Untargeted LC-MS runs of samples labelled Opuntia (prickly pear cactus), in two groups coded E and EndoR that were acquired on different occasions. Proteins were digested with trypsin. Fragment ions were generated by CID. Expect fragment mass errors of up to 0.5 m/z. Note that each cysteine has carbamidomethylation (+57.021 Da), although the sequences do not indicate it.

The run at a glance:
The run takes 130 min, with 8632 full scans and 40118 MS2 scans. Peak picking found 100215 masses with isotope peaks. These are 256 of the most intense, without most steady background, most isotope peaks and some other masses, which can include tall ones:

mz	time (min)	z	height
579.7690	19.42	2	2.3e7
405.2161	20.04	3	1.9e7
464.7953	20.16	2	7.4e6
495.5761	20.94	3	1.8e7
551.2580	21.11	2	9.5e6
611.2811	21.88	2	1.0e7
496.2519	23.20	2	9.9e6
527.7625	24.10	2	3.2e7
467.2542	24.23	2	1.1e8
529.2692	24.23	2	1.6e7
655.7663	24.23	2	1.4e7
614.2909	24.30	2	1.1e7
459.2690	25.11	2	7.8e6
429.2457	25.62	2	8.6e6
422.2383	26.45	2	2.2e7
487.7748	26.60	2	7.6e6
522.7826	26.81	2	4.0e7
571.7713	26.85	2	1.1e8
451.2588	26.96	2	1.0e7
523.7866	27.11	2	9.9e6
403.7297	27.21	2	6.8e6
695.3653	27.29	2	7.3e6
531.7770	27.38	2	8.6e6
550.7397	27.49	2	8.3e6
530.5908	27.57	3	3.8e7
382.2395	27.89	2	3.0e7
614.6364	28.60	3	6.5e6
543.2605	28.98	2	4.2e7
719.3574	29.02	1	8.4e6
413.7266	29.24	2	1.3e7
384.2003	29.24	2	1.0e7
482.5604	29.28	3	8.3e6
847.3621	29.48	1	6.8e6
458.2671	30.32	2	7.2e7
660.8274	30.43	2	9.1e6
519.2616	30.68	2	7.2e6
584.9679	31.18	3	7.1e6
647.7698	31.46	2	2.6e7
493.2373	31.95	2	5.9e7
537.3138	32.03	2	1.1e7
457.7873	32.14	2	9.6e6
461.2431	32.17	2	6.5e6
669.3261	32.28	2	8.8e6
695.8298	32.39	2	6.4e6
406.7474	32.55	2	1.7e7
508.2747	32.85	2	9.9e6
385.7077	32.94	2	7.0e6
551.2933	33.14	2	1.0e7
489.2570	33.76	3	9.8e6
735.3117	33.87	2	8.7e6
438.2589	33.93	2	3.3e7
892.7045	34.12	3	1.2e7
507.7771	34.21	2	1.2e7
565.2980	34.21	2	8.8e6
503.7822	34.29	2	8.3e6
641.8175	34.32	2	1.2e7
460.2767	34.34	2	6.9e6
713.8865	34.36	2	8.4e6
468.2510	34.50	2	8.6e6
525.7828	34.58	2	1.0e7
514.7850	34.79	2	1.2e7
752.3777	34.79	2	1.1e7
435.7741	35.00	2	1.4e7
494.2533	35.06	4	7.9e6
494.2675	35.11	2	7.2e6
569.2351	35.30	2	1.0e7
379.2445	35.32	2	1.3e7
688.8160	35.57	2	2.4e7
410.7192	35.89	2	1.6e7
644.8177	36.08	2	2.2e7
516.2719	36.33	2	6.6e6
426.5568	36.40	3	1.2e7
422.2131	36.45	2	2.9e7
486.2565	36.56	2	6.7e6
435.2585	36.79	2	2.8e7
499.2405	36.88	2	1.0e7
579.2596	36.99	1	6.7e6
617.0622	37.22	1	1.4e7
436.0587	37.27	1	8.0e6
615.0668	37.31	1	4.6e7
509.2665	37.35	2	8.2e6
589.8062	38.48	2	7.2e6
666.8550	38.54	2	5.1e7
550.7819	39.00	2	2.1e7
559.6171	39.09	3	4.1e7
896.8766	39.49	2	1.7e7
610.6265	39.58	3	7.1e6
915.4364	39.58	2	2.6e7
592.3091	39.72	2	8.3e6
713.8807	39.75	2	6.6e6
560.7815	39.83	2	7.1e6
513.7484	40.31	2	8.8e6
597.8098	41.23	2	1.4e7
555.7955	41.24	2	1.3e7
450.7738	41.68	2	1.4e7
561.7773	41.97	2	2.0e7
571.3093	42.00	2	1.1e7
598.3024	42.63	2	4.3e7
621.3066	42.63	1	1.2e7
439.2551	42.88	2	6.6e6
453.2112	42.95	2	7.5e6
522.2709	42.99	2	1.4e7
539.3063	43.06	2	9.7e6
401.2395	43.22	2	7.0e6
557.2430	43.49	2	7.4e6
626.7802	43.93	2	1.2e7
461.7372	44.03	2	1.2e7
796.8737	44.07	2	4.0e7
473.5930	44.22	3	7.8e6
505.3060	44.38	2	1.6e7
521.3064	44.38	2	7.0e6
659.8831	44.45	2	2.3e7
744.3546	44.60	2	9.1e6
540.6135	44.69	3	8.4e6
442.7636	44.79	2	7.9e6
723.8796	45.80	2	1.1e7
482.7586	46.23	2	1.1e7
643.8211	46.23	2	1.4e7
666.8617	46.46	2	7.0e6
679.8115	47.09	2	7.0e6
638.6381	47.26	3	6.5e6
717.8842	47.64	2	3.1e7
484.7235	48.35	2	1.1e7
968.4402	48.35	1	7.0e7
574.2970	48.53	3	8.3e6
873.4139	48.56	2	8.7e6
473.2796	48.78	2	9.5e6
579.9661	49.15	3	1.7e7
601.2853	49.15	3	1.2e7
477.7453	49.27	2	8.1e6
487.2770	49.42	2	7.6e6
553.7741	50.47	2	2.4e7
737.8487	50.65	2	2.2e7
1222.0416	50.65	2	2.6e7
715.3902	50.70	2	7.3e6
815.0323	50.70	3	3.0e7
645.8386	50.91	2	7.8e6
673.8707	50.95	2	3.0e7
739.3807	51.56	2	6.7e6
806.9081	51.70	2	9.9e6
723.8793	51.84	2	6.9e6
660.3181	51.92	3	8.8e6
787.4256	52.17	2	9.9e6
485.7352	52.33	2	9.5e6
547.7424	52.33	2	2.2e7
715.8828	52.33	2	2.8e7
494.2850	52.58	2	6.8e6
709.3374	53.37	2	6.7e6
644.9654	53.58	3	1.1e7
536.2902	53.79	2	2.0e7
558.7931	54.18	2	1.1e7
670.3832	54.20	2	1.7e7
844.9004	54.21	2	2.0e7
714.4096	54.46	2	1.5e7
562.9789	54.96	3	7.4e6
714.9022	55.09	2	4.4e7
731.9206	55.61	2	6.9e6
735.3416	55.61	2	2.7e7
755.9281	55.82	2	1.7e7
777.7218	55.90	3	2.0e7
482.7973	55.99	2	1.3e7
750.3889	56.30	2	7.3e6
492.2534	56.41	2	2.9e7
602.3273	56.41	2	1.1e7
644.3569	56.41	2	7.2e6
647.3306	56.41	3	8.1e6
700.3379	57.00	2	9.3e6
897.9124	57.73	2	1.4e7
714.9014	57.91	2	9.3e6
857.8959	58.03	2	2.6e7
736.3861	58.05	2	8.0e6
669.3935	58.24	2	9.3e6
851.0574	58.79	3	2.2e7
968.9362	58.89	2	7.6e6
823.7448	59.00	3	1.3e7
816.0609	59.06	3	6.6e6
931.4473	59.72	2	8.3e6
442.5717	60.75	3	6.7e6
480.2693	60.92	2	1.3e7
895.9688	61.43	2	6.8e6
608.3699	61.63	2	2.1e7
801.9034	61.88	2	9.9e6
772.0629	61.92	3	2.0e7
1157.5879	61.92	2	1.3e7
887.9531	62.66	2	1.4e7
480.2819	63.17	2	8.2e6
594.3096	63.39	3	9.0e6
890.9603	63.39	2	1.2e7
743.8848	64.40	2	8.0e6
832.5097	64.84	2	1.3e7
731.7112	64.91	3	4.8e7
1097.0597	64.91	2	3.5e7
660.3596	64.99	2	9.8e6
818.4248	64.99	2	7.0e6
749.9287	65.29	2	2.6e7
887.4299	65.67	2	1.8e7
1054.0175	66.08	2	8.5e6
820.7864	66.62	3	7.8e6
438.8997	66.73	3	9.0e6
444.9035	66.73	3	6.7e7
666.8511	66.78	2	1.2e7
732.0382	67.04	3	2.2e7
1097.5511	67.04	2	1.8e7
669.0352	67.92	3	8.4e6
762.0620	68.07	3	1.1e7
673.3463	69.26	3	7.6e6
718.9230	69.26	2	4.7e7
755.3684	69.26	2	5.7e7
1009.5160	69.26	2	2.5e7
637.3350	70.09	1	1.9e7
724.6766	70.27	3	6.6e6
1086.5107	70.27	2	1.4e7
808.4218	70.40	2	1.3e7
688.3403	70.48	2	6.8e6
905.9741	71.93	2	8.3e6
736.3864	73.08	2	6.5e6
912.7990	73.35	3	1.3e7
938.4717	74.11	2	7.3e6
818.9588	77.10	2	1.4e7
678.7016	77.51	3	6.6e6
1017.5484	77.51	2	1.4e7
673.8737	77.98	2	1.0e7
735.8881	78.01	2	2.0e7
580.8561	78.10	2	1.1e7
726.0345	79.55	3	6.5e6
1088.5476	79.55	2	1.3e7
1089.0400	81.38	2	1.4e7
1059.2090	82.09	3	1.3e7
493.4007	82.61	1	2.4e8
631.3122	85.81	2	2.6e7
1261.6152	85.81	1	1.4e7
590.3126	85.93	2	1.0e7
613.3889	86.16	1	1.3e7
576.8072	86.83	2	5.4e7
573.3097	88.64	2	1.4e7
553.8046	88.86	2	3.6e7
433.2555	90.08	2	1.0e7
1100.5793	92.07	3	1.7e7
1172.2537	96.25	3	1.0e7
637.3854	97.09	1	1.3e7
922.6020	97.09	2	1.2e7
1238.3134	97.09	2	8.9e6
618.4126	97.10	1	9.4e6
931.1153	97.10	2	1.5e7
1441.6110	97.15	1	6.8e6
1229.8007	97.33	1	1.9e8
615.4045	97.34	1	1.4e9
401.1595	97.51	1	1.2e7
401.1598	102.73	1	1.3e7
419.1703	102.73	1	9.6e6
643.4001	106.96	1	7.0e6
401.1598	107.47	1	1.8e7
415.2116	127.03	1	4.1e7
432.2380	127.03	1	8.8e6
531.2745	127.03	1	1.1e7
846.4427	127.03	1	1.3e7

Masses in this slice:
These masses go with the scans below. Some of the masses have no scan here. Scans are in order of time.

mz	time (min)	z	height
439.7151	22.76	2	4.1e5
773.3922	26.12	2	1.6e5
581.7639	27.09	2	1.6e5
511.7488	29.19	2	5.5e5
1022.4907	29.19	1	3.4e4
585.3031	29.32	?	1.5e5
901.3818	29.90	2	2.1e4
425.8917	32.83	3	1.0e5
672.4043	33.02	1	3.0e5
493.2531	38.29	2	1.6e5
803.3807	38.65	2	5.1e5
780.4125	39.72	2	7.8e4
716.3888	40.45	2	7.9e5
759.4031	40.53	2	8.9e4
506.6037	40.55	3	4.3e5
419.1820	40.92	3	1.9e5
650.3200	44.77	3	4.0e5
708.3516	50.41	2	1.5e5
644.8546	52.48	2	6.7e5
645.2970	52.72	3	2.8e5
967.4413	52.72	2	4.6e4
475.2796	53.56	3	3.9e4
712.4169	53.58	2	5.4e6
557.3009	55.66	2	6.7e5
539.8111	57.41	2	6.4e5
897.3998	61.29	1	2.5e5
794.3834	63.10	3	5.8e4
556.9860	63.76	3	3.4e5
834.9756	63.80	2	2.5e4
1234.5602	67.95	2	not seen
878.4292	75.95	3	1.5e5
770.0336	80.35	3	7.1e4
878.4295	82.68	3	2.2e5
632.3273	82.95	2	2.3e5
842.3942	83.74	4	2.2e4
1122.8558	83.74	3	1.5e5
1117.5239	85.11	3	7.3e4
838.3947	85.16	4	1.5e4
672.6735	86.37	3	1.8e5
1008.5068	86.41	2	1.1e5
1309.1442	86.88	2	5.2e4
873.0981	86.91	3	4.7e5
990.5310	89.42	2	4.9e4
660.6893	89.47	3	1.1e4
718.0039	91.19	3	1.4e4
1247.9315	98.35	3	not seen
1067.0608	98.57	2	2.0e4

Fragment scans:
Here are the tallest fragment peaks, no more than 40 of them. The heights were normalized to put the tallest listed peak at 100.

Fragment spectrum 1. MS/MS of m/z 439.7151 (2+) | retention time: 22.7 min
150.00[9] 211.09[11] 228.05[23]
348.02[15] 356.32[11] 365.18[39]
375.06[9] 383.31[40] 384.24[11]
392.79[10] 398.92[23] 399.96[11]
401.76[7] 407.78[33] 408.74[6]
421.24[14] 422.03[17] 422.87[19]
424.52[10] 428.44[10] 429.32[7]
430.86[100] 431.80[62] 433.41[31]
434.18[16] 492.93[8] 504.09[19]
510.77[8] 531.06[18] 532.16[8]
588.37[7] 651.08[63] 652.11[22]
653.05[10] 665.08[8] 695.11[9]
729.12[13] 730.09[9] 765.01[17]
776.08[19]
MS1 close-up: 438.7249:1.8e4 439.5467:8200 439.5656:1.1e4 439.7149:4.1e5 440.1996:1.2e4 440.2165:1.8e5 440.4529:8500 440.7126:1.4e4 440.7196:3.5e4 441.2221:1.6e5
Peak assignments: 150.00: y1; 348.02: y3; 504.09: y4; 651.08: y5; 765.01: y6; 383.31: y6²⁺; 228.05: b2; 375.06: b3; 531.06: b4; 729.12: b6; 365.18: b6²⁺; 430.86: prec-H2O²⁺; 652.11: y5 13C
Best hit: LNM[Oxidation]RPTM
Certainty: 99%

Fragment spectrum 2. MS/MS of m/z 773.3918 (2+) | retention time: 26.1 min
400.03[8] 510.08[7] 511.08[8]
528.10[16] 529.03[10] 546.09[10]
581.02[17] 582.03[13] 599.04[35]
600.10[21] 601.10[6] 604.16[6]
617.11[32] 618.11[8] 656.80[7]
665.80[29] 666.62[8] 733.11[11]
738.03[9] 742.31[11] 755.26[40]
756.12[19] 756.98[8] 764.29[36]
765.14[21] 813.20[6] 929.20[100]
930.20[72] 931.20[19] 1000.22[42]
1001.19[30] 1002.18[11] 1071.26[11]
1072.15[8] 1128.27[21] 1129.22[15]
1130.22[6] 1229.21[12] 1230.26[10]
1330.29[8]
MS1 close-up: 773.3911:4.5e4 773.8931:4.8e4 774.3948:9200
Peak assignments: 604.16: y6; 733.11: y7; 929.20: y9; 1000.22: y10; 1071.26: y11; 1330.29: y14; 665.80: y14²⁺; 546.09: b6; 617.11: b7; 813.20: b9; 1229.21: b13; 656.80: y14-H2O²⁺; 528.10: b6-H2O; 599.04: b7-H2O; 1128.27: b12 or y12; 764.29: prec-H2O²⁺; 618.11: b7 13C; 930.20: y9 13C; 1001.19: y10 13C; 1072.15: y11 13C; 1230.26: b13 13C
Best hit: SQTTGAAPVEGETVAK
Certainty: 99%

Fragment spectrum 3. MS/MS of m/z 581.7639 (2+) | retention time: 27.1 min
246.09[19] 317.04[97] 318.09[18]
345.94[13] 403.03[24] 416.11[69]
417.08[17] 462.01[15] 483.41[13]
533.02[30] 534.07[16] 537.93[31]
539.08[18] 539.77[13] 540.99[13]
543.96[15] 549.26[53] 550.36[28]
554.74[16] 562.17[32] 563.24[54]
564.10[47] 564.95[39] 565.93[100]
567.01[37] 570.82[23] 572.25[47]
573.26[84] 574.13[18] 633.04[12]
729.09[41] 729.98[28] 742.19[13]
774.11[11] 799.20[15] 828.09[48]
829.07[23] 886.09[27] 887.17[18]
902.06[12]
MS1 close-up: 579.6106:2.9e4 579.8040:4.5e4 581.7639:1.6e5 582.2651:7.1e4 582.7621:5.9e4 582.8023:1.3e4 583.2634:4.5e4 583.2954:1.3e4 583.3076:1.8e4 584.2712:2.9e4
Peak assignments: 246.09: y2; 317.04: y3; 416.11: y4; 742.19: y6; 799.20: y7; 886.09: y8; 345.94: b3-H2O; 403.03: b4-H2O; 729.09: b6-H2O; 417.08: y4 13C; 887.17: y8 13C
Best hit: EM[Oxidation]SGYYVAAR
Certainty: 90%

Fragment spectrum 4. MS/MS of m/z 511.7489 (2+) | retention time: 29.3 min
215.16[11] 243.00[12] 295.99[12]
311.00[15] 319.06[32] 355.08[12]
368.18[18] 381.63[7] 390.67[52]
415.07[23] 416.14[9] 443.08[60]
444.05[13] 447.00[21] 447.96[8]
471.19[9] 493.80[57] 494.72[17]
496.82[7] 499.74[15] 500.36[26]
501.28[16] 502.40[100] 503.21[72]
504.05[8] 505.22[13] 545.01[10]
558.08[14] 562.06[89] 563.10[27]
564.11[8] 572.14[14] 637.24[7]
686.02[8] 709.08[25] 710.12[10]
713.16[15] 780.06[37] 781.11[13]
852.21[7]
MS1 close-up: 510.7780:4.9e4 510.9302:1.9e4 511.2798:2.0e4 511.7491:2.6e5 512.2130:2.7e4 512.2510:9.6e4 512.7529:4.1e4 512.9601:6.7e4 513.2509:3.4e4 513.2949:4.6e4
Peak assignments: 319.06: y3; 447.00: y4; 562.06: y5; 709.08: y6; 355.08: y6²⁺; 780.06: y7; 390.67: y7²⁺; 243.00: b2; 545.01: y5-NH3; 381.63: y7-H2O²⁺; 295.99: b3-H2O; 443.08: b4-H2O; 558.08: b5-H2O; 686.02: b6-H2O; 502.40: prec-H2O²⁺; 444.05: b4-H2O 13C; 447.96: y4 13C; 563.10: y5 13C; 710.12: y6 13C; 781.11: y7 13C
Best hit: EIAFDQGSR
Certainty: 98%

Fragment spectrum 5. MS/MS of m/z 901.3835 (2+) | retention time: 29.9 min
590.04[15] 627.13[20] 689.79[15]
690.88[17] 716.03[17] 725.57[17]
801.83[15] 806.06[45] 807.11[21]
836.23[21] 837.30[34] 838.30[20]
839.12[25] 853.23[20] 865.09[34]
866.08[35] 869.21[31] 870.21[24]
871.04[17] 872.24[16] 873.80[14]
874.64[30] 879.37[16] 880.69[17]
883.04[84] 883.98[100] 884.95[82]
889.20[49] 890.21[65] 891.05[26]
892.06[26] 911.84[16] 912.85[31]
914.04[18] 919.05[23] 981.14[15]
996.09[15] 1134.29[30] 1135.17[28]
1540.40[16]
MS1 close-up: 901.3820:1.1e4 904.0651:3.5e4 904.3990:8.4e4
Peak assignments: 590.04: y6; 806.06: y8; 919.05: y9; 1134.29: y11; 883.04: b8; 996.09: b9; 865.09: b8-H2O; 866.08: b8-NH3; 1540.40: y15 or b15; 807.11: y8 13C; 1135.17: y11 13C
Best hit: NM[Oxidation]ADGYSQISESGSPDK
Certainty: 90%

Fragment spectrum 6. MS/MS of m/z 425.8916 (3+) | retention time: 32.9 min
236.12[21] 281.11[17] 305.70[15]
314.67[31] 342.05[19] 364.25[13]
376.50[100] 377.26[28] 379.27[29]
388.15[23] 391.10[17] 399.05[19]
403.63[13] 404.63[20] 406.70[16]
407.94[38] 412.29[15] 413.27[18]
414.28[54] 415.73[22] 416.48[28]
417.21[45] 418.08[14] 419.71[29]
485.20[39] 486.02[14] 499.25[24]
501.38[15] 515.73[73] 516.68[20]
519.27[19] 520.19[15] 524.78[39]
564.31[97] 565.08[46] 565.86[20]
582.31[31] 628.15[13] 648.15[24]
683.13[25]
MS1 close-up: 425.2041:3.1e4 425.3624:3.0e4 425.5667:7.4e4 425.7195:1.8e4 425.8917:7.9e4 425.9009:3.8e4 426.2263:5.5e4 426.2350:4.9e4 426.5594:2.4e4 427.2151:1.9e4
Peak assignments: 388.15: y3; 519.27: y4; 648.15: y5; 499.25: b4; 628.15: b5; 314.67: b5²⁺; 379.27: b6²⁺; 501.38: b8²⁺ or y8-H2O²⁺
Best hit: KQEIEEMLQK
Certainty: 95%

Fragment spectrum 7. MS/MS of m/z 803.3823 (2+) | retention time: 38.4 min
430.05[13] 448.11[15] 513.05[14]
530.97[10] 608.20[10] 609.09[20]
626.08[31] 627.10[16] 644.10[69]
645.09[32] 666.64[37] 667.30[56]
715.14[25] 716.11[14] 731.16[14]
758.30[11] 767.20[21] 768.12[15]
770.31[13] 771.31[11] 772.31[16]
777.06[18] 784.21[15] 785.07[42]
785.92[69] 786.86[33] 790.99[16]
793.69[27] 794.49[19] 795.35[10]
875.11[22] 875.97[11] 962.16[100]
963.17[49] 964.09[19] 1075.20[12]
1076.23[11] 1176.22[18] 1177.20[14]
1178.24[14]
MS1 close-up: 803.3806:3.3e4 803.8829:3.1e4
Peak assignments: 448.11: y4; 715.14: y7; 875.11: y8; 1075.20: y10; 1176.22: y11; 430.05: b4; 530.97: b5; 731.16: b7; 513.05: b5-H2O; 626.08: b6-H2O; 644.10: y6 or b6; 962.16: y9 or b9; 716.11: y7 13C; 875.97: y8 13C; 1177.20: y11 13C
Best hit: NSDITISCAPVGESR
Certainty: 99%

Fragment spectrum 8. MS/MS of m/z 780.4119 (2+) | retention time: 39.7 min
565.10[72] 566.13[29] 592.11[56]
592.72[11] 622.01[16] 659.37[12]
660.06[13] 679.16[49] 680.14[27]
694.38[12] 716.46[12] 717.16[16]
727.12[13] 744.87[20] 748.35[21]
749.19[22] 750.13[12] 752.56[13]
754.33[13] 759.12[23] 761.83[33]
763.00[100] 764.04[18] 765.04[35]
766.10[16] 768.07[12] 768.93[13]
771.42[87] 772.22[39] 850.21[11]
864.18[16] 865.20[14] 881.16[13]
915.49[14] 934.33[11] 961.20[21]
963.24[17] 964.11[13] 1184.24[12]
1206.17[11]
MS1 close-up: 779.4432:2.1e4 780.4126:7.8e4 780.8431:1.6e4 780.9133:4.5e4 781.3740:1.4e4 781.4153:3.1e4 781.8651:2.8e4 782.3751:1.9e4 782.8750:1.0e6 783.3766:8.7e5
Peak assignments: 565.10: y5; 679.16: y6; 963.24: y9; 716.46: y15²⁺; 881.16: b10; 771.42: prec-H2O²⁺; 566.13: y5 13C; 680.14: y6 13C; 964.11: y9 13C
Best hit: QLLGGGANAVNPGYTK
Certainty: 45%

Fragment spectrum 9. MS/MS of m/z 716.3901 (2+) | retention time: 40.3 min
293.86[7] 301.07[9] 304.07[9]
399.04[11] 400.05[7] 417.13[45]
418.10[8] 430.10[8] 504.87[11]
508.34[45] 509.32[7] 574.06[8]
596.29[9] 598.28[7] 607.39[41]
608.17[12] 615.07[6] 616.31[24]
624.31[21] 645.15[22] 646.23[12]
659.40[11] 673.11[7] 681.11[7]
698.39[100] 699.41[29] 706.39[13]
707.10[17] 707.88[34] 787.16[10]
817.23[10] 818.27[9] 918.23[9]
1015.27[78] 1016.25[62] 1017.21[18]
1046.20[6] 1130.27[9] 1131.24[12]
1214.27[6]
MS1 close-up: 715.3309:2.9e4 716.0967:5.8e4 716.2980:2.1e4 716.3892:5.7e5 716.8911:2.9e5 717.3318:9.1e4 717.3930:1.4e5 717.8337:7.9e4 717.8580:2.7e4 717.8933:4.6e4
Peak assignments: 430.10: y4; 645.15: y6; 817.23: y8; 918.23: y9; 1015.27: y10; 508.34: y10²⁺; 1130.27: y11; 616.31: y12²⁺; 417.13: b4; 615.07: b6; 787.16: b8; 607.39: y12-H2O²⁺; 399.04: b4-H2O; 707.10: prec-H2O²⁺; 418.10: b4 13C; 646.23: y6 13C; 1016.25: y10 13C
Best hit: LSTDPTTASQLVAK
Certainty: 99%

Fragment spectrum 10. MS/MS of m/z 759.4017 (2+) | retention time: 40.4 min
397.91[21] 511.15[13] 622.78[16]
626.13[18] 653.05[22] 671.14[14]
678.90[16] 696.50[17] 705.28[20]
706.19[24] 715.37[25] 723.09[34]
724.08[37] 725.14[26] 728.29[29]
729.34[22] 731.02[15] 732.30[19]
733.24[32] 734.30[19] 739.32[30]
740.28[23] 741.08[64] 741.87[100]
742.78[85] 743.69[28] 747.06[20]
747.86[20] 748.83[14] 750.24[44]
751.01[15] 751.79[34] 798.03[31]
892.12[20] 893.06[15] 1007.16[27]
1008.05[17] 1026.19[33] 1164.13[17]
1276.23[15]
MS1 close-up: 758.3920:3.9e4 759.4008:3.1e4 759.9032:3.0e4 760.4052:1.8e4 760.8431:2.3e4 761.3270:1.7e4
Peak assignments: 511.15: b5; 696.50: b7-NH3; 750.24: prec-H2O²⁺
Best hit: KLLGVDSWENTQK
Certainty: 90%

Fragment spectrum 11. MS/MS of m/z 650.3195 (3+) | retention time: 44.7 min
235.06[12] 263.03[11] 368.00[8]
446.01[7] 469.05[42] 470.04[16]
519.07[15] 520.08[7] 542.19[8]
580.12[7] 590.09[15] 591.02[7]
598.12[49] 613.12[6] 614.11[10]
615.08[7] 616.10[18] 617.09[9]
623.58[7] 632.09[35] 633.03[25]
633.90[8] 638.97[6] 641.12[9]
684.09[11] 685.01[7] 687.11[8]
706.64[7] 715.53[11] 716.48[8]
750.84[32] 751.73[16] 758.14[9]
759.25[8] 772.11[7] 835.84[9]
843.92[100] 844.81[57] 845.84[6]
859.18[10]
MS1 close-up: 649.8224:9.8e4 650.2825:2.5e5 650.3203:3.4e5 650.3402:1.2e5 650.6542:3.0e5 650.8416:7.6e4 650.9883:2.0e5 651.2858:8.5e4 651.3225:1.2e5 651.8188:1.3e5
Peak assignments: 519.07: y5; 590.09: y6; 750.84: y14²⁺; 843.92: y16²⁺; 263.03: b2; 580.12: b10²⁺; 623.58: b11²⁺; 715.53: b13²⁺; 706.64: b13-H2O²⁺; 235.06: a2; 520.08: y5 13C; 591.02: y6 13C
Best hit: YVGEPM[Oxidation]SHLESIASSAVR
Certainty: 90%

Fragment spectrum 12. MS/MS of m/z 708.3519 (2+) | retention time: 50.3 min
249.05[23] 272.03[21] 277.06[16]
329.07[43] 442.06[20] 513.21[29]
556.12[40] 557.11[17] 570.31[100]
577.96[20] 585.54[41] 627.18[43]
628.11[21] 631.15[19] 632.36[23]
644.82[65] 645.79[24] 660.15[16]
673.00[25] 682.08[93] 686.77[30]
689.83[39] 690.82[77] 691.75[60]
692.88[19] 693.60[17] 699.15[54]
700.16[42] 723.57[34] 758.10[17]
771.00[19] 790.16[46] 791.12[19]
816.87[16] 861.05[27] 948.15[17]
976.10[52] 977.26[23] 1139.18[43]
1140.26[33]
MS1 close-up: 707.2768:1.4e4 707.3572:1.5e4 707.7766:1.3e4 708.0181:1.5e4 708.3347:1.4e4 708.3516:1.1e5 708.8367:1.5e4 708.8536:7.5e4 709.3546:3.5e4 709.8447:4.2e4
Peak assignments: 272.03: y2; 329.07: y3; 442.06: y4; 556.12: y5; 627.18: y6; 790.16: y7; 976.10: y9; 1139.18: y10; 570.31: y10²⁺; 277.06: b2; 771.00: b6-H2O; 249.05: a2; 699.15: prec-H2O²⁺; 557.11: y5 13C; 628.11: y6 13C; 791.12: y7 13C; 977.26: y9 13C; 1140.26: y10 13C
Best hit: LYYGEYANLGPR
Certainty: 99%

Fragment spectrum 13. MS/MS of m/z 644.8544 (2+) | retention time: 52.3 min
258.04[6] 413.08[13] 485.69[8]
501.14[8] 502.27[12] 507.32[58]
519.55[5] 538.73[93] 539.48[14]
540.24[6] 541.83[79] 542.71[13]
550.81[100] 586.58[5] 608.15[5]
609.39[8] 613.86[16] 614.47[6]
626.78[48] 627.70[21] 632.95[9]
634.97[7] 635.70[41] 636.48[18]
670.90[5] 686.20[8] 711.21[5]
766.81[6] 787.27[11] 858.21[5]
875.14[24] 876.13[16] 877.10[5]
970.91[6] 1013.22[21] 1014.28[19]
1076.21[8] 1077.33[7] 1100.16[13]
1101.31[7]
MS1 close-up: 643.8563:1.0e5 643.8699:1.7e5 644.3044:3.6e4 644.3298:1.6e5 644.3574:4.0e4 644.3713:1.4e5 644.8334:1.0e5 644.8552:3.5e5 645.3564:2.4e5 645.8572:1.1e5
Peak assignments: 502.27: y4; 686.20: y6; 1013.22: y9; 507.32: y9²⁺; 1100.16: y10; 550.81: y10²⁺; 541.83: y10-H2O²⁺; 258.04: b3-H2O; 787.27: y7 or b8; 635.70: prec-H2O²⁺; 1101.31: y10 13C
Best hit: STSPETAIEILK
Certainty: 60%

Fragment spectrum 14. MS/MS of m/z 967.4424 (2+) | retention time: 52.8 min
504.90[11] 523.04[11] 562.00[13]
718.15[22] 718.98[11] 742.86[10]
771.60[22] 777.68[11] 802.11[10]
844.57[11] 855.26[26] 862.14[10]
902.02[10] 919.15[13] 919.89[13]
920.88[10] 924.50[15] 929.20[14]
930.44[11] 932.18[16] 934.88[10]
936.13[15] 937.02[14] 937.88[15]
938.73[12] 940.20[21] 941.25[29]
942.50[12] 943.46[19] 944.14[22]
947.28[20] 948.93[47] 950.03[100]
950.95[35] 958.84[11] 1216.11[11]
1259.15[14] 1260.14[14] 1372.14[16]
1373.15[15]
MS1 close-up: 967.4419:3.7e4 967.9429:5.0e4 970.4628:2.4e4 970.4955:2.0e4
Peak assignments: 718.15: y7; 855.26: y8; 1259.15: y11; 1372.14: y12; 562.00: b4; 950.03: b7; 1216.11: b9; 932.18: b7-H2O; 718.98: y7 13C; 950.95: b7 13C; 1260.14: y11 13C; 1373.15: y12 13C
Best hit: FWEVICDEHGIDQTGK
Certainty: 90%

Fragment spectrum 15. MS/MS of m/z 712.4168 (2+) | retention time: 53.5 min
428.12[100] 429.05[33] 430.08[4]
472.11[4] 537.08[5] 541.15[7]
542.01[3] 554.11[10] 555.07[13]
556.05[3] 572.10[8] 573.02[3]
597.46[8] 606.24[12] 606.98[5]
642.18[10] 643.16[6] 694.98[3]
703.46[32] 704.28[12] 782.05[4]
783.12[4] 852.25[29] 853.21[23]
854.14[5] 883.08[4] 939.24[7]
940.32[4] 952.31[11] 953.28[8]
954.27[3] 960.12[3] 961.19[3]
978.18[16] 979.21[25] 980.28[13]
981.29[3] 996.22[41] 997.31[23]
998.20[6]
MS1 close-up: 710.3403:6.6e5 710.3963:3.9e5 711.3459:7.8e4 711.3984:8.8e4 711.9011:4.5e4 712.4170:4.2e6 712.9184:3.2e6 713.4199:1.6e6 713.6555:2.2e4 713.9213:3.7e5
Peak assignments: 541.15: y5; 642.18: y6; 852.25: y8; 939.24: y9; 996.22: y10; 606.24: y12²⁺; 572.10: b6; 782.05: b8; 554.11: b6-H2O; 555.07: b6-NH3; 428.12: y4 or b4; 979.21: b10-NH3 or y10-NH3; 703.46: prec-H2O²⁺; 542.01: y5 13C; 556.05: b6-NH3 13C; 573.02: b6 13C; 940.32: y9 13C; 997.31: y10 13C
Best hit: VLNTGSPITIPVGR
Certainty: 99%

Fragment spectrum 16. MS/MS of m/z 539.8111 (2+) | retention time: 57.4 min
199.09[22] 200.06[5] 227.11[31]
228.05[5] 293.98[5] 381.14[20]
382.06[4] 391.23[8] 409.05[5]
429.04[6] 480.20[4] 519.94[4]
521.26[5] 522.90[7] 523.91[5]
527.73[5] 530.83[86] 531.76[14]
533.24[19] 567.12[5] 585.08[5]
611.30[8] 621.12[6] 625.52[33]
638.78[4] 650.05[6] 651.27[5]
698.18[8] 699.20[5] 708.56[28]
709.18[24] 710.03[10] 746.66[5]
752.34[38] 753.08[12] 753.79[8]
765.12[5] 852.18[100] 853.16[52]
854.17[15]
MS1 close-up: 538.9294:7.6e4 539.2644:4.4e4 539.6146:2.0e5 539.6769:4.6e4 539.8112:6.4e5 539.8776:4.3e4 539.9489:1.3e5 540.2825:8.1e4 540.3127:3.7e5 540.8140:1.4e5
Peak assignments: 293.98: y2; 381.14: y3; 480.20: y4; 765.12: y7; 852.18: y8; 227.11: b2; 429.04: b4; 698.18: b7; 199.09: a2; 530.83: prec-H2O²⁺; 382.06: y3 13C; 699.20: b7 13C; 853.16: y8 13C
Best hit: LLSDLGVSFK
Certainty: 99%

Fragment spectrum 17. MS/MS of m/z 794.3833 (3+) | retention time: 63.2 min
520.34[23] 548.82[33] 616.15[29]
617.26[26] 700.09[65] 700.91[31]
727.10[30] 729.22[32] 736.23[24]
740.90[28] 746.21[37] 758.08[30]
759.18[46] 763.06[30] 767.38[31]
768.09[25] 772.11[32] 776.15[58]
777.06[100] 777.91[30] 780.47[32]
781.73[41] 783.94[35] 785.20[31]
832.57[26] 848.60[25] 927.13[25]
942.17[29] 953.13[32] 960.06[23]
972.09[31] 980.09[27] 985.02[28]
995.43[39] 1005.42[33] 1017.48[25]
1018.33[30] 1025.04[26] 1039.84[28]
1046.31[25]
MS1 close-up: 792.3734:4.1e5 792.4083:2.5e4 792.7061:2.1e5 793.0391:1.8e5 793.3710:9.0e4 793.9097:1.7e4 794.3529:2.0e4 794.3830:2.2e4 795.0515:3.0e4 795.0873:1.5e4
Peak assignments: 520.34: y10²⁺; 548.82: y11²⁺; 1005.42: y20²⁺; 777.06: b15²⁺; 1017.48: b20²⁺; 768.09: b15-H2O²⁺; 832.57: b16-H2O²⁺
Best hit: ELEPAPSMAVMEGPLEPSPASNK
Certainty: 75%

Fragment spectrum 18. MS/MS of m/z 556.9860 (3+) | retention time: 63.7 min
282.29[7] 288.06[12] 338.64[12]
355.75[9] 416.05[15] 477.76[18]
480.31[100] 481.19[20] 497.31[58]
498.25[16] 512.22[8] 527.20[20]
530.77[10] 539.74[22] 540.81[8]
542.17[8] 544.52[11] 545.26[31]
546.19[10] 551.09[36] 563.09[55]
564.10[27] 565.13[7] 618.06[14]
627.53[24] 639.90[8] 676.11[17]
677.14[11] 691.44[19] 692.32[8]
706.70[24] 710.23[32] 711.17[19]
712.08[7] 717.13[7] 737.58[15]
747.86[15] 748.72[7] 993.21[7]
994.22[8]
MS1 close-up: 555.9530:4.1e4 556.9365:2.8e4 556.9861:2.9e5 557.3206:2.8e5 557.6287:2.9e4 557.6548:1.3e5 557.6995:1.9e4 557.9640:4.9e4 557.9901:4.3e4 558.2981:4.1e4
Peak assignments: 288.06: y2; 416.05: y3; 563.09: y4; 282.29: y4²⁺; 676.11: y5; 338.64: y5²⁺; 480.31: y8²⁺; 530.77: y9²⁺; 710.23: b6; 355.75: b6²⁺; 993.21: b9; 497.31: b9²⁺; 627.53: b11²⁺; 691.44: b12²⁺; 747.86: b13²⁺ or y13-H2O²⁺; 551.09: prec-H2O³⁺; 564.10: y4 13C; 711.17: b6 13C
Best hit: RPLLETPGEIFQLR
Certainty: 99%

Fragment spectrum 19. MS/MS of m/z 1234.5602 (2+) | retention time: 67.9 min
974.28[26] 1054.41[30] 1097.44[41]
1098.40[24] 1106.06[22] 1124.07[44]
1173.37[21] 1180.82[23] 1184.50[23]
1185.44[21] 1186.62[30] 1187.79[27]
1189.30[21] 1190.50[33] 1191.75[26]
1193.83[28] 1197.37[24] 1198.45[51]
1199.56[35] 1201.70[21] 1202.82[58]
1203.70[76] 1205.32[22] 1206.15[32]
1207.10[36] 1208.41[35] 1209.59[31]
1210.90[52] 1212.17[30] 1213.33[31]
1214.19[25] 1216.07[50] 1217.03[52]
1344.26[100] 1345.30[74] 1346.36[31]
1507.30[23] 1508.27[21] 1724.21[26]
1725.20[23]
Peak assignments: 974.28: y8; 1344.26: y11; 1507.30: y12; 1206.15: y20²⁺; 1124.07: b10; 1106.06: b10-H2O; 1345.30: y11 13C; 1508.27: y12 13C
Best hit: GDLDLTEGCYPCIQEATQEIR
Certainty: 90%

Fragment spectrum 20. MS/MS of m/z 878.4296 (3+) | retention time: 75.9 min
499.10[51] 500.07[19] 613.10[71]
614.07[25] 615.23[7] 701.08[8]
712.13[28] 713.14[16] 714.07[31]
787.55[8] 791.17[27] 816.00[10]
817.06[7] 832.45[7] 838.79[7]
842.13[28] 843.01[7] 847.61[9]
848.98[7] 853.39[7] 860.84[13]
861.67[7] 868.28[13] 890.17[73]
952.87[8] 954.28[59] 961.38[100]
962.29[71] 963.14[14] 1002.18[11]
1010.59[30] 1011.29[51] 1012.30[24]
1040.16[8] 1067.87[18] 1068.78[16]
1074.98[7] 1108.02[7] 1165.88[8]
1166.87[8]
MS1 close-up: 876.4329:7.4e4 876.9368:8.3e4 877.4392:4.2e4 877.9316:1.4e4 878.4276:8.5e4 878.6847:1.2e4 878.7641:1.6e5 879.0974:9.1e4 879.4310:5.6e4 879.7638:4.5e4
Peak assignments: 499.10: y4; 613.10: y5; 712.13: y6; 860.84: y15²⁺; 701.08: b7; 816.00: b8; 847.61: b16²⁺; 961.38: b18²⁺; 1011.29: b19²⁺; 1067.87: b20²⁺; 1165.88: b22²⁺; 838.79: b16-H2O²⁺; 500.07: y4 13C; 614.07: y5 13C; 713.14: y6 13C
Best hit: LGSALMQDPSM[Oxidation]SSMLENLVNPVQR
Certainty: 35%
Also possible: LGSALMQDPSMSSM[Oxidation]LENLVNPVQR - 35%; LGSALM[Oxidation]QDPSMSSMLENLVNPVQR - 20%
Positional isomers that this scan does not fully resolve.

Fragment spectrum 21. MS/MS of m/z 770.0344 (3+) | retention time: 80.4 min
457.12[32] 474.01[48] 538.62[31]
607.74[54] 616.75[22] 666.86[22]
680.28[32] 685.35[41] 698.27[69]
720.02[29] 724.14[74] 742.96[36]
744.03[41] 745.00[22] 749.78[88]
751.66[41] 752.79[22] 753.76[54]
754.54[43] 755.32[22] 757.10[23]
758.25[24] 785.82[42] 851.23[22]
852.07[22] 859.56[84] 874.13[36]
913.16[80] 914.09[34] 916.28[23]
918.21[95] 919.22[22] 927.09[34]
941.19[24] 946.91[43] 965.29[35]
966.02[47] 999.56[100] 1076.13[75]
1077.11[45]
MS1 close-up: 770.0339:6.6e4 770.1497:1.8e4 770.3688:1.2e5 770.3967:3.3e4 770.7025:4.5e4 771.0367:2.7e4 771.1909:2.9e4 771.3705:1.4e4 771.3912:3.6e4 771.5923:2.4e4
Peak assignments: 913.16: y7; 1076.13: y8; 874.13: y15²⁺; 918.21: y16²⁺; 474.01: b4; 616.75: b12²⁺; 698.27: b13²⁺; 607.74: b12-H2O²⁺; 758.25: a8; 914.09: y7 13C; 1077.11: y8 13C
Best hit: FNIVSPGADMSIYFPYTEEK
Certainty: 60%

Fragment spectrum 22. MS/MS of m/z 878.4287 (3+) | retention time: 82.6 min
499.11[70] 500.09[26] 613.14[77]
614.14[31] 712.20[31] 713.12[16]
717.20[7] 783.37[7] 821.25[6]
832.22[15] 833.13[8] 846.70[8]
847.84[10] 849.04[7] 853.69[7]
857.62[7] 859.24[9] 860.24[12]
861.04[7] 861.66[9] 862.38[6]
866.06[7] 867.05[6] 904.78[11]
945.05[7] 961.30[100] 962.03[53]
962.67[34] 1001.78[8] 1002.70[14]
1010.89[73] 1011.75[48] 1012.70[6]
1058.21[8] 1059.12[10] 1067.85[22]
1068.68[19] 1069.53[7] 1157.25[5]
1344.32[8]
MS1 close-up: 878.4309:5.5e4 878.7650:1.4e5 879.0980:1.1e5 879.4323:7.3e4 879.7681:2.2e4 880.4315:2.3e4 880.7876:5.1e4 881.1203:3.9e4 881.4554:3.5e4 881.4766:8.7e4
Peak assignments: 499.11: y4; 613.14: y5; 712.20: y6; 717.20: b7; 832.22: b8; 783.37: b15²⁺; 847.84: b16²⁺; 904.78: b17²⁺; 961.30: b18²⁺; 1010.89: b19²⁺; 1067.85: b20²⁺; 1001.78: b19-H2O²⁺; 1059.12: b20-H2O²⁺; 500.09: y4 13C; 614.14: y5 13C; 713.12: y6 13C; 833.13: b8 13C
Best hit: LGSALM[Oxidation]QDPSMSSMLENLVNPVQR
Certainty: 75%
Also possible: LGSALMQDPSMSSM[Oxidation]LENLVNPVQR - 10%; LGSALMQDPSM[Oxidation]SSMLENLVNPVQR - 5%
Positional isomers that this scan does not fully resolve.

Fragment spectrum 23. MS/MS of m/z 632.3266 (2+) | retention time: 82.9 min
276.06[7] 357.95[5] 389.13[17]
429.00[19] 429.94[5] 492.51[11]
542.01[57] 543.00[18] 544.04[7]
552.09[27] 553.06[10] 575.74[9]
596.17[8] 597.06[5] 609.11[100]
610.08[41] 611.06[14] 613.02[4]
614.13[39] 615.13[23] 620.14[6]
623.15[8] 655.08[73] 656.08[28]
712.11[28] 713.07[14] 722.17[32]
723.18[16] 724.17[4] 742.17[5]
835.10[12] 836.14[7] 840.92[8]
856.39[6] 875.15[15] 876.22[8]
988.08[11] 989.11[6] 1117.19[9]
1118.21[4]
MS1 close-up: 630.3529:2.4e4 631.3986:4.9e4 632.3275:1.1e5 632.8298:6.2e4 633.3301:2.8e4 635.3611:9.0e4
Peak assignments: 276.06: y2; 389.13: y3; 552.09: y4; 609.11: y5; 722.17: y6; 575.74: y10²⁺; 357.95: b3; 429.00: b4; 542.01: b5; 655.08: b6; 712.11: b7; 875.15: b8; 1117.19: b10; 623.15: prec-H2O²⁺; 429.94: b4 13C; 543.00: b5 13C; 553.06: y4 13C; 610.08: y5 13C; 656.08: b6 13C; 713.07: b7 13C; 723.18: y6 13C; 876.22: b8 13C; 1118.21: b10 13C
Best hit: [Acetyl]-AEDAILGYLEK
Certainty: 99%

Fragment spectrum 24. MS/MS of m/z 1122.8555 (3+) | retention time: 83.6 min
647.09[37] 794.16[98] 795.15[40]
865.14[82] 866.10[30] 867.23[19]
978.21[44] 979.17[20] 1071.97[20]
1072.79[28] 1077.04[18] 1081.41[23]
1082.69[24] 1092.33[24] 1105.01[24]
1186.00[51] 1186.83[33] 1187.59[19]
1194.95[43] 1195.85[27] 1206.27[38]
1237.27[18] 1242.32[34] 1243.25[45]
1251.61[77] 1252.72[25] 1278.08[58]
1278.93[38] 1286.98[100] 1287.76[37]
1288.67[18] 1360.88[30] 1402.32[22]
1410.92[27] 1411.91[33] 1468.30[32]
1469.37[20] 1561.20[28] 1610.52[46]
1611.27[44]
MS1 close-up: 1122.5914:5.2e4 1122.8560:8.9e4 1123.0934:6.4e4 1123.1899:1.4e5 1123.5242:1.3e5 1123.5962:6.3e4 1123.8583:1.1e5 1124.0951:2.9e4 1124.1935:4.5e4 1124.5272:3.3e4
Peak assignments: 647.09: y6; 794.16: y7; 865.14: y8; 978.21: y9; 1206.27: y11; 1194.95: b21²⁺; 1251.61: b22²⁺; 1286.98: b23²⁺; 1360.88: b24²⁺; 1410.92: b25²⁺; 1468.30: b26²⁺; 1561.20: b28²⁺; 1071.97: b19-H2O²⁺; 1242.32: b22-H2O²⁺; 1402.32: b25-NH3²⁺ or b25-H2O²⁺; 1610.52: b29²⁺ or y29²⁺; 795.15: y7 13C; 866.10: y8 13C; 979.17: y9 13C
Best hit: M[Oxidation]TLSHDNTGPDPSWDVEYVEVIAFTDNAVK
Certainty: 90%

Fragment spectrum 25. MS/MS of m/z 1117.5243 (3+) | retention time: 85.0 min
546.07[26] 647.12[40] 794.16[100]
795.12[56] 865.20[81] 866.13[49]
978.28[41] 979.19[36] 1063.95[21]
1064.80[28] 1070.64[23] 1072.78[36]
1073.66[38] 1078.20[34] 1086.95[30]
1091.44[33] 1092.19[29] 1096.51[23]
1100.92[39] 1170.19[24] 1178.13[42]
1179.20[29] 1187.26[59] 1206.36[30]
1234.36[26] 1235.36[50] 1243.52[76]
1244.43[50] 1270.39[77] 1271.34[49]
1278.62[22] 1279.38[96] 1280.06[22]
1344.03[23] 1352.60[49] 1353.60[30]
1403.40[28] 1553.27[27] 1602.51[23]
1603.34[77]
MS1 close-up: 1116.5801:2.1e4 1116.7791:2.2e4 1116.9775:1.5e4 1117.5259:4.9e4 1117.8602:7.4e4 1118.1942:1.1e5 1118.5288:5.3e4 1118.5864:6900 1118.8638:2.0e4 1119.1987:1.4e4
Relative to scan 24, the neutral mass is about 15.99 Da lighter. Recurring here: scan 24's y6, y7, y8, y9 and y11. Shifted by that mass, divided by the ion's charge: scan 24's b21²⁺ to 1187.26, b22²⁺ to 1243.52, b23²⁺ to 1279.38, b24²⁺ to 1352.60, b25²⁺ to 1403.40.
Peak assignments: 546.07: y5; 647.12: y6; 794.16: y7; 865.20: y8; 978.28: y9; 1206.36: y11; 1091.44: y19²⁺; 1073.66: y29³⁺; 1072.78: b19²⁺; 1187.26: b21²⁺; 1243.52: b22²⁺; 1279.38: b23²⁺; 1352.60: b24²⁺; 1403.40: b25²⁺; 1553.27: b28²⁺; 1602.51: b29²⁺; 1063.95: b19-H2O²⁺; 1234.36: b22-H2O²⁺; 1344.03: b24-NH3²⁺ or b24-H2O²⁺; 795.12: y7 13C; 866.13: y8 13C
Best hit: MTLSHDNTGPDPSWDVEYVEVIAFTDNAVK
Certainty: 90%

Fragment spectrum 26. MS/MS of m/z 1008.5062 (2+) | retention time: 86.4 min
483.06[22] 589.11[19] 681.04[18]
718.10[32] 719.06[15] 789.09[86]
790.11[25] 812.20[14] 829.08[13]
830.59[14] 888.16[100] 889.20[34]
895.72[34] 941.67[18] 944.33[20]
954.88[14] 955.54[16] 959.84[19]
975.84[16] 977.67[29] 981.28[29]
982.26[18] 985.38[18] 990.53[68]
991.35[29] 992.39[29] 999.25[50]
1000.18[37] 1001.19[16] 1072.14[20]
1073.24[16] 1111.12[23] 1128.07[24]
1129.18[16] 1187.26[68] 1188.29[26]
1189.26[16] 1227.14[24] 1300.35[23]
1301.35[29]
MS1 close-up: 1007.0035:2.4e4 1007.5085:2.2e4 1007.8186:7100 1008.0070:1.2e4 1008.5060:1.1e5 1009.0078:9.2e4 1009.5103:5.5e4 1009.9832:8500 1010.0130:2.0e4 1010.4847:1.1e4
Peak assignments: 589.11: y5; 718.10: y6; 789.09: y7; 888.16: y8; 1072.14: y10; 1187.26: y11; 1300.35: y12; 829.08: b7; 1128.07: b10; 1227.14: b11; 483.06: b4-NH3; 812.20: b7-NH3; 1111.12: b10-NH3; 944.33: y17²⁺ or b8; 999.25: prec-H2O²⁺; 719.06: y6 13C; 790.11: y7 13C; 889.20: y8 13C; 1073.24: y10 13C; 1129.18: b10 13C; 1188.29: y11 13C
Best hit: QLEESEIDAIVAEIEAEK
Certainty: 90%

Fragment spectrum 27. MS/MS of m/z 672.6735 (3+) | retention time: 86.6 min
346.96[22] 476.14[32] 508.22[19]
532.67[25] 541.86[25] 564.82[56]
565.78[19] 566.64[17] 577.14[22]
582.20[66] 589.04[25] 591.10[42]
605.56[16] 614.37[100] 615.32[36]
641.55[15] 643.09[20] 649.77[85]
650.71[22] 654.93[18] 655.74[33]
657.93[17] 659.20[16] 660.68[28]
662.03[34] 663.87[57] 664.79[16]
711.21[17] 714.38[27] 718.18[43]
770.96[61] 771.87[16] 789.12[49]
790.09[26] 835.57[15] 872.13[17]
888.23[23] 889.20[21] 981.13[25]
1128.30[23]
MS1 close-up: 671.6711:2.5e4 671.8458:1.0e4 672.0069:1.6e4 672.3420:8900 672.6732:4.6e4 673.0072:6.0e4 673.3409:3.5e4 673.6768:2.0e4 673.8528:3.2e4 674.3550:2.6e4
The same neutral mass as scan 26, in a different charge state and at about the same time. Recurring here: scan 26's b10, y5, y6, y7 and y8.
Peak assignments: 346.96: y3; 476.14: y4; 589.04: y5; 718.18: y6; 789.12: y7; 888.23: y8; 508.22: b9²⁺; 1128.30: b10; 564.82: b10²⁺; 614.37: b11²⁺; 649.77: b12²⁺; 714.38: b13²⁺; 770.96: b14²⁺; 835.57: b15²⁺; 790.09: y7 13C
Best hit: QLEESEIDAIVAEIEAEK
Certainty: 90%

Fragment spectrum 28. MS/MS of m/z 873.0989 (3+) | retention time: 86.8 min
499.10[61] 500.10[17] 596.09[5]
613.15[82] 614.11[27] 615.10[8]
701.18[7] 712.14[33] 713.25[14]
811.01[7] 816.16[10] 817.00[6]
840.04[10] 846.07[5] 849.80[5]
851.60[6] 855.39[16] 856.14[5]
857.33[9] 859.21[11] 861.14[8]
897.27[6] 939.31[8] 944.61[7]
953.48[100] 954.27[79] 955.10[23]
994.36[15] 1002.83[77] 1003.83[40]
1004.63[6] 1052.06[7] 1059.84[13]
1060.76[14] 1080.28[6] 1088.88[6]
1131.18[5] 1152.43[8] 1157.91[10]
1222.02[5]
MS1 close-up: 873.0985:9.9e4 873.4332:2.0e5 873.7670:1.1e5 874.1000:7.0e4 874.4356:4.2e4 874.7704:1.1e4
Peak assignments: 499.10: y4; 613.15: y5; 712.14: y6; 939.31: y8; 701.18: b7; 816.16: b8; 1131.18: b11; 840.04: b16²⁺; 953.48: b18²⁺; 1002.83: b19²⁺; 1059.84: b20²⁺; 1157.91: b22²⁺; 1222.02: b23²⁺; 596.09: y5-NH3; 994.36: b19-H2O²⁺ or b19-NH3²⁺; 500.10: y4 13C; 614.11: y5 13C; 713.25: y6 13C; 817.00: b8 13C
Best hit: LGSALMQDPSMSSMLENLVNPVQR
Certainty: 90%

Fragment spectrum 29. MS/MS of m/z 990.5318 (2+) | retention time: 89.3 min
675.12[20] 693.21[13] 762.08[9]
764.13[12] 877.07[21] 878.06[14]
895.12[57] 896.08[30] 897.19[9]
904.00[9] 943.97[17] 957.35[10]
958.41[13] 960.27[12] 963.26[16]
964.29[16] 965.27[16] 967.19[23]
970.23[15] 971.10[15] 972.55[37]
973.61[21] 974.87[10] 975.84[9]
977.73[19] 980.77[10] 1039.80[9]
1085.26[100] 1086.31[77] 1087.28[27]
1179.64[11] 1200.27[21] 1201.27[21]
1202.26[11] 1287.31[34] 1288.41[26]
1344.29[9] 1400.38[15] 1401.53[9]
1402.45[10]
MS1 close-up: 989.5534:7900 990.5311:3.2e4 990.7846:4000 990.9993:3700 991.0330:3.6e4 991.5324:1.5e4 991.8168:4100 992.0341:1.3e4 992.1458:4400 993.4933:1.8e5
Peak assignments: 1085.26: y11; 1200.27: y12; 1287.31: y13; 1400.38: y14; 693.21: b6; 895.12: b8; 1344.29: b13; 970.23: y10-H2O; 675.12: b6-H2O; 762.08: b7-H2O; 877.07: b8-H2O; 878.06: b8-H2O 13C; 896.08: b8 13C; 1086.31: y11 13C; 1288.41: y13 13C; 1401.53: y14 13C
Best hit: YTIAMLSDPPAALSVVFGK
Certainty: 90%

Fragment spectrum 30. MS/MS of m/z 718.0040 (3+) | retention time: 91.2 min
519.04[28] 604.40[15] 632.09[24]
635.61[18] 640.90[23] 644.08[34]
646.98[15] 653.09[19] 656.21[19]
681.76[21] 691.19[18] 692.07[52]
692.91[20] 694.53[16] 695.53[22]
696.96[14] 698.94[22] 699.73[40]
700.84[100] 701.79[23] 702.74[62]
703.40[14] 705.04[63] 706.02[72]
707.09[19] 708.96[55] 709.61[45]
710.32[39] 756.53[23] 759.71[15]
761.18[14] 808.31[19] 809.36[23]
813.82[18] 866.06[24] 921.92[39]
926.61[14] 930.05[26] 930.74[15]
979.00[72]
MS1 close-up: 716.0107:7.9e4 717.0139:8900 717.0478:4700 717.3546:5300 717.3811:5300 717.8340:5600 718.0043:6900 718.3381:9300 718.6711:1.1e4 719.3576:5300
Peak assignments: 519.04: y4; 632.09: y5; 866.06: y7; 692.07: y12²⁺; 926.61: y16²⁺; 644.08: b12²⁺; 808.31: b15-H2O²⁺
Best hit: DALEVLQMGEEAFSLCDPK
Certainty: 40%

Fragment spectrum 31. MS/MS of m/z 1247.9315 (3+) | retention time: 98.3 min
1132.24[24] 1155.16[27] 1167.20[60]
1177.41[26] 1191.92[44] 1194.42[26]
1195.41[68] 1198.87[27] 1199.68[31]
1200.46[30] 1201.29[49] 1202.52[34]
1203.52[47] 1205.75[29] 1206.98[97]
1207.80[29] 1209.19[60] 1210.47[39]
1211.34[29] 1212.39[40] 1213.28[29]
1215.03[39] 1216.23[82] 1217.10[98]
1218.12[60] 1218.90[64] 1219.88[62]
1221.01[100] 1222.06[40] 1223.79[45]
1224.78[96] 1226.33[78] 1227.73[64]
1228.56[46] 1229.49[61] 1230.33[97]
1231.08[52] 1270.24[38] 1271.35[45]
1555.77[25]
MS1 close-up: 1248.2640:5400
Peak assignments: 1215.03: y22²⁺; 1205.75: y22-H2O²⁺
Best hit: FPALYNFGDSNSDTGGISAAFQPIPWPYGQTFFK with an M+1 precursor
Certainty: 30%

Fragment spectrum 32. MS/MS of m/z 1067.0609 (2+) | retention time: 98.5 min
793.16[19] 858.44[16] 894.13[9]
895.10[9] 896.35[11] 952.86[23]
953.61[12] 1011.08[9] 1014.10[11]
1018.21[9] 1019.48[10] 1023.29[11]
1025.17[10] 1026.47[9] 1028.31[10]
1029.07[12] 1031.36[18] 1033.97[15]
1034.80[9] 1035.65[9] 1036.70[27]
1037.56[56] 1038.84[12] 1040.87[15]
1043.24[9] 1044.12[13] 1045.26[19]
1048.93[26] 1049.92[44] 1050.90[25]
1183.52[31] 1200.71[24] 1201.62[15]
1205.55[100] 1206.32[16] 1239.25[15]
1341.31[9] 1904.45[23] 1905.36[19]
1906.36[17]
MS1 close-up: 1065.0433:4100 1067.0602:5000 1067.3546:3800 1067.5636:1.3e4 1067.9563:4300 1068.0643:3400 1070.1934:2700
Peak assignments: 1239.25: y11; 793.16: b8; 894.13: b9
Best hit: AEEPAPVVTPEEVSIWGIPL
Certainty: 30%

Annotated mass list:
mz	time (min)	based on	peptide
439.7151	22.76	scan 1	LNM[Oxidation]RPTM
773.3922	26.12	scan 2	SQTTGAAPVEGETVAK
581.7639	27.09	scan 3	EM[Oxidation]SGYYVAAR
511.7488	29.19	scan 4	EIAFDQGSR
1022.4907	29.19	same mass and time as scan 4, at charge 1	EIAFDQGSR
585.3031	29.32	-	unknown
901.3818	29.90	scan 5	NM[Oxidation]ADGYSQISESGSPDK
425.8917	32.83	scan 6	KQEIEEMLQK
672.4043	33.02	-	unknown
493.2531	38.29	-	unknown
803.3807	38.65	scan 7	NSDITISCAPVGESR
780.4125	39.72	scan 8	QLLGGGANAVNPGYTK (only a guess)
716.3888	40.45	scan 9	LSTDPTTASQLVAK
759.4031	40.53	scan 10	KLLGVDSWENTQK
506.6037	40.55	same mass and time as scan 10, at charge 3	KLLGVDSWENTQK
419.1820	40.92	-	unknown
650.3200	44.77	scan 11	YVGEPM[Oxidation]SHLESIASSAVR
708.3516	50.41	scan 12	LYYGEYANLGPR
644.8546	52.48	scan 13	STSPETAIEILK (uncertain)
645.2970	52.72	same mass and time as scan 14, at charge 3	FWEVICDEHGIDQTGK
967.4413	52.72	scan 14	FWEVICDEHGIDQTGK
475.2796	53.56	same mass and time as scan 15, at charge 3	VLNTGSPITIPVGR
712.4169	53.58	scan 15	VLNTGSPITIPVGR
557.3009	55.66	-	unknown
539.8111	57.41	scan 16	LLSDLGVSFK
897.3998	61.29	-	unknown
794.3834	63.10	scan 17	ELEPAPSMAVMEGPLEPSPASNK (uncertain)
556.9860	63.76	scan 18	RPLLETPGEIFQLR
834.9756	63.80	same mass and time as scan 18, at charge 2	RPLLETPGEIFQLR
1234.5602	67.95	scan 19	GDLDLTEGCYPCIQEATQEIR
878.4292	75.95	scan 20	LGSALMQDPSM[Oxidation]SSMLENLVNPVQR (site uncertain)
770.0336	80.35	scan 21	FNIVSPGADMSIYFPYTEEK (uncertain)
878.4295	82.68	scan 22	LGSALM[Oxidation]QDPSMSSMLENLVNPVQR (site uncertain)
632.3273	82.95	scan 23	[Acetyl]-AEDAILGYLEK
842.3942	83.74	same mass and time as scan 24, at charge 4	M[Oxidation]TLSHDNTGPDPSWDVEYVEVIAFTDNAVK
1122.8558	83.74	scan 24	M[Oxidation]TLSHDNTGPDPSWDVEYVEVIAFTDNAVK
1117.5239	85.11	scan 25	MTLSHDNTGPDPSWDVEYVEVIAFTDNAVK
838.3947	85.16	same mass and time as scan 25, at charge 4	MTLSHDNTGPDPSWDVEYVEVIAFTDNAVK
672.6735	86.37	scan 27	QLEESEIDAIVAEIEAEK
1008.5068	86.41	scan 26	QLEESEIDAIVAEIEAEK
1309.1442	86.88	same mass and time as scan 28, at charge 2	LGSALMQDPSMSSMLENLVNPVQR
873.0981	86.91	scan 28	LGSALMQDPSMSSMLENLVNPVQR
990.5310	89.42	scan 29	YTIAMLSDPPAALSVVFGK
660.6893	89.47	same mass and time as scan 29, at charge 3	YTIAMLSDPPAALSVVFGK
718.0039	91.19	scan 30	DALEVLQMGEEAFSLCDPK (only a guess)
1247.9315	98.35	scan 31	FPALYNFGDSNSDTGGISAAFQPIPWPYGQTFFK with an M+1 precursor (only a guess)
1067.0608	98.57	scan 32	AEEPAPVVTPEEVSIWGIPL (only a guess)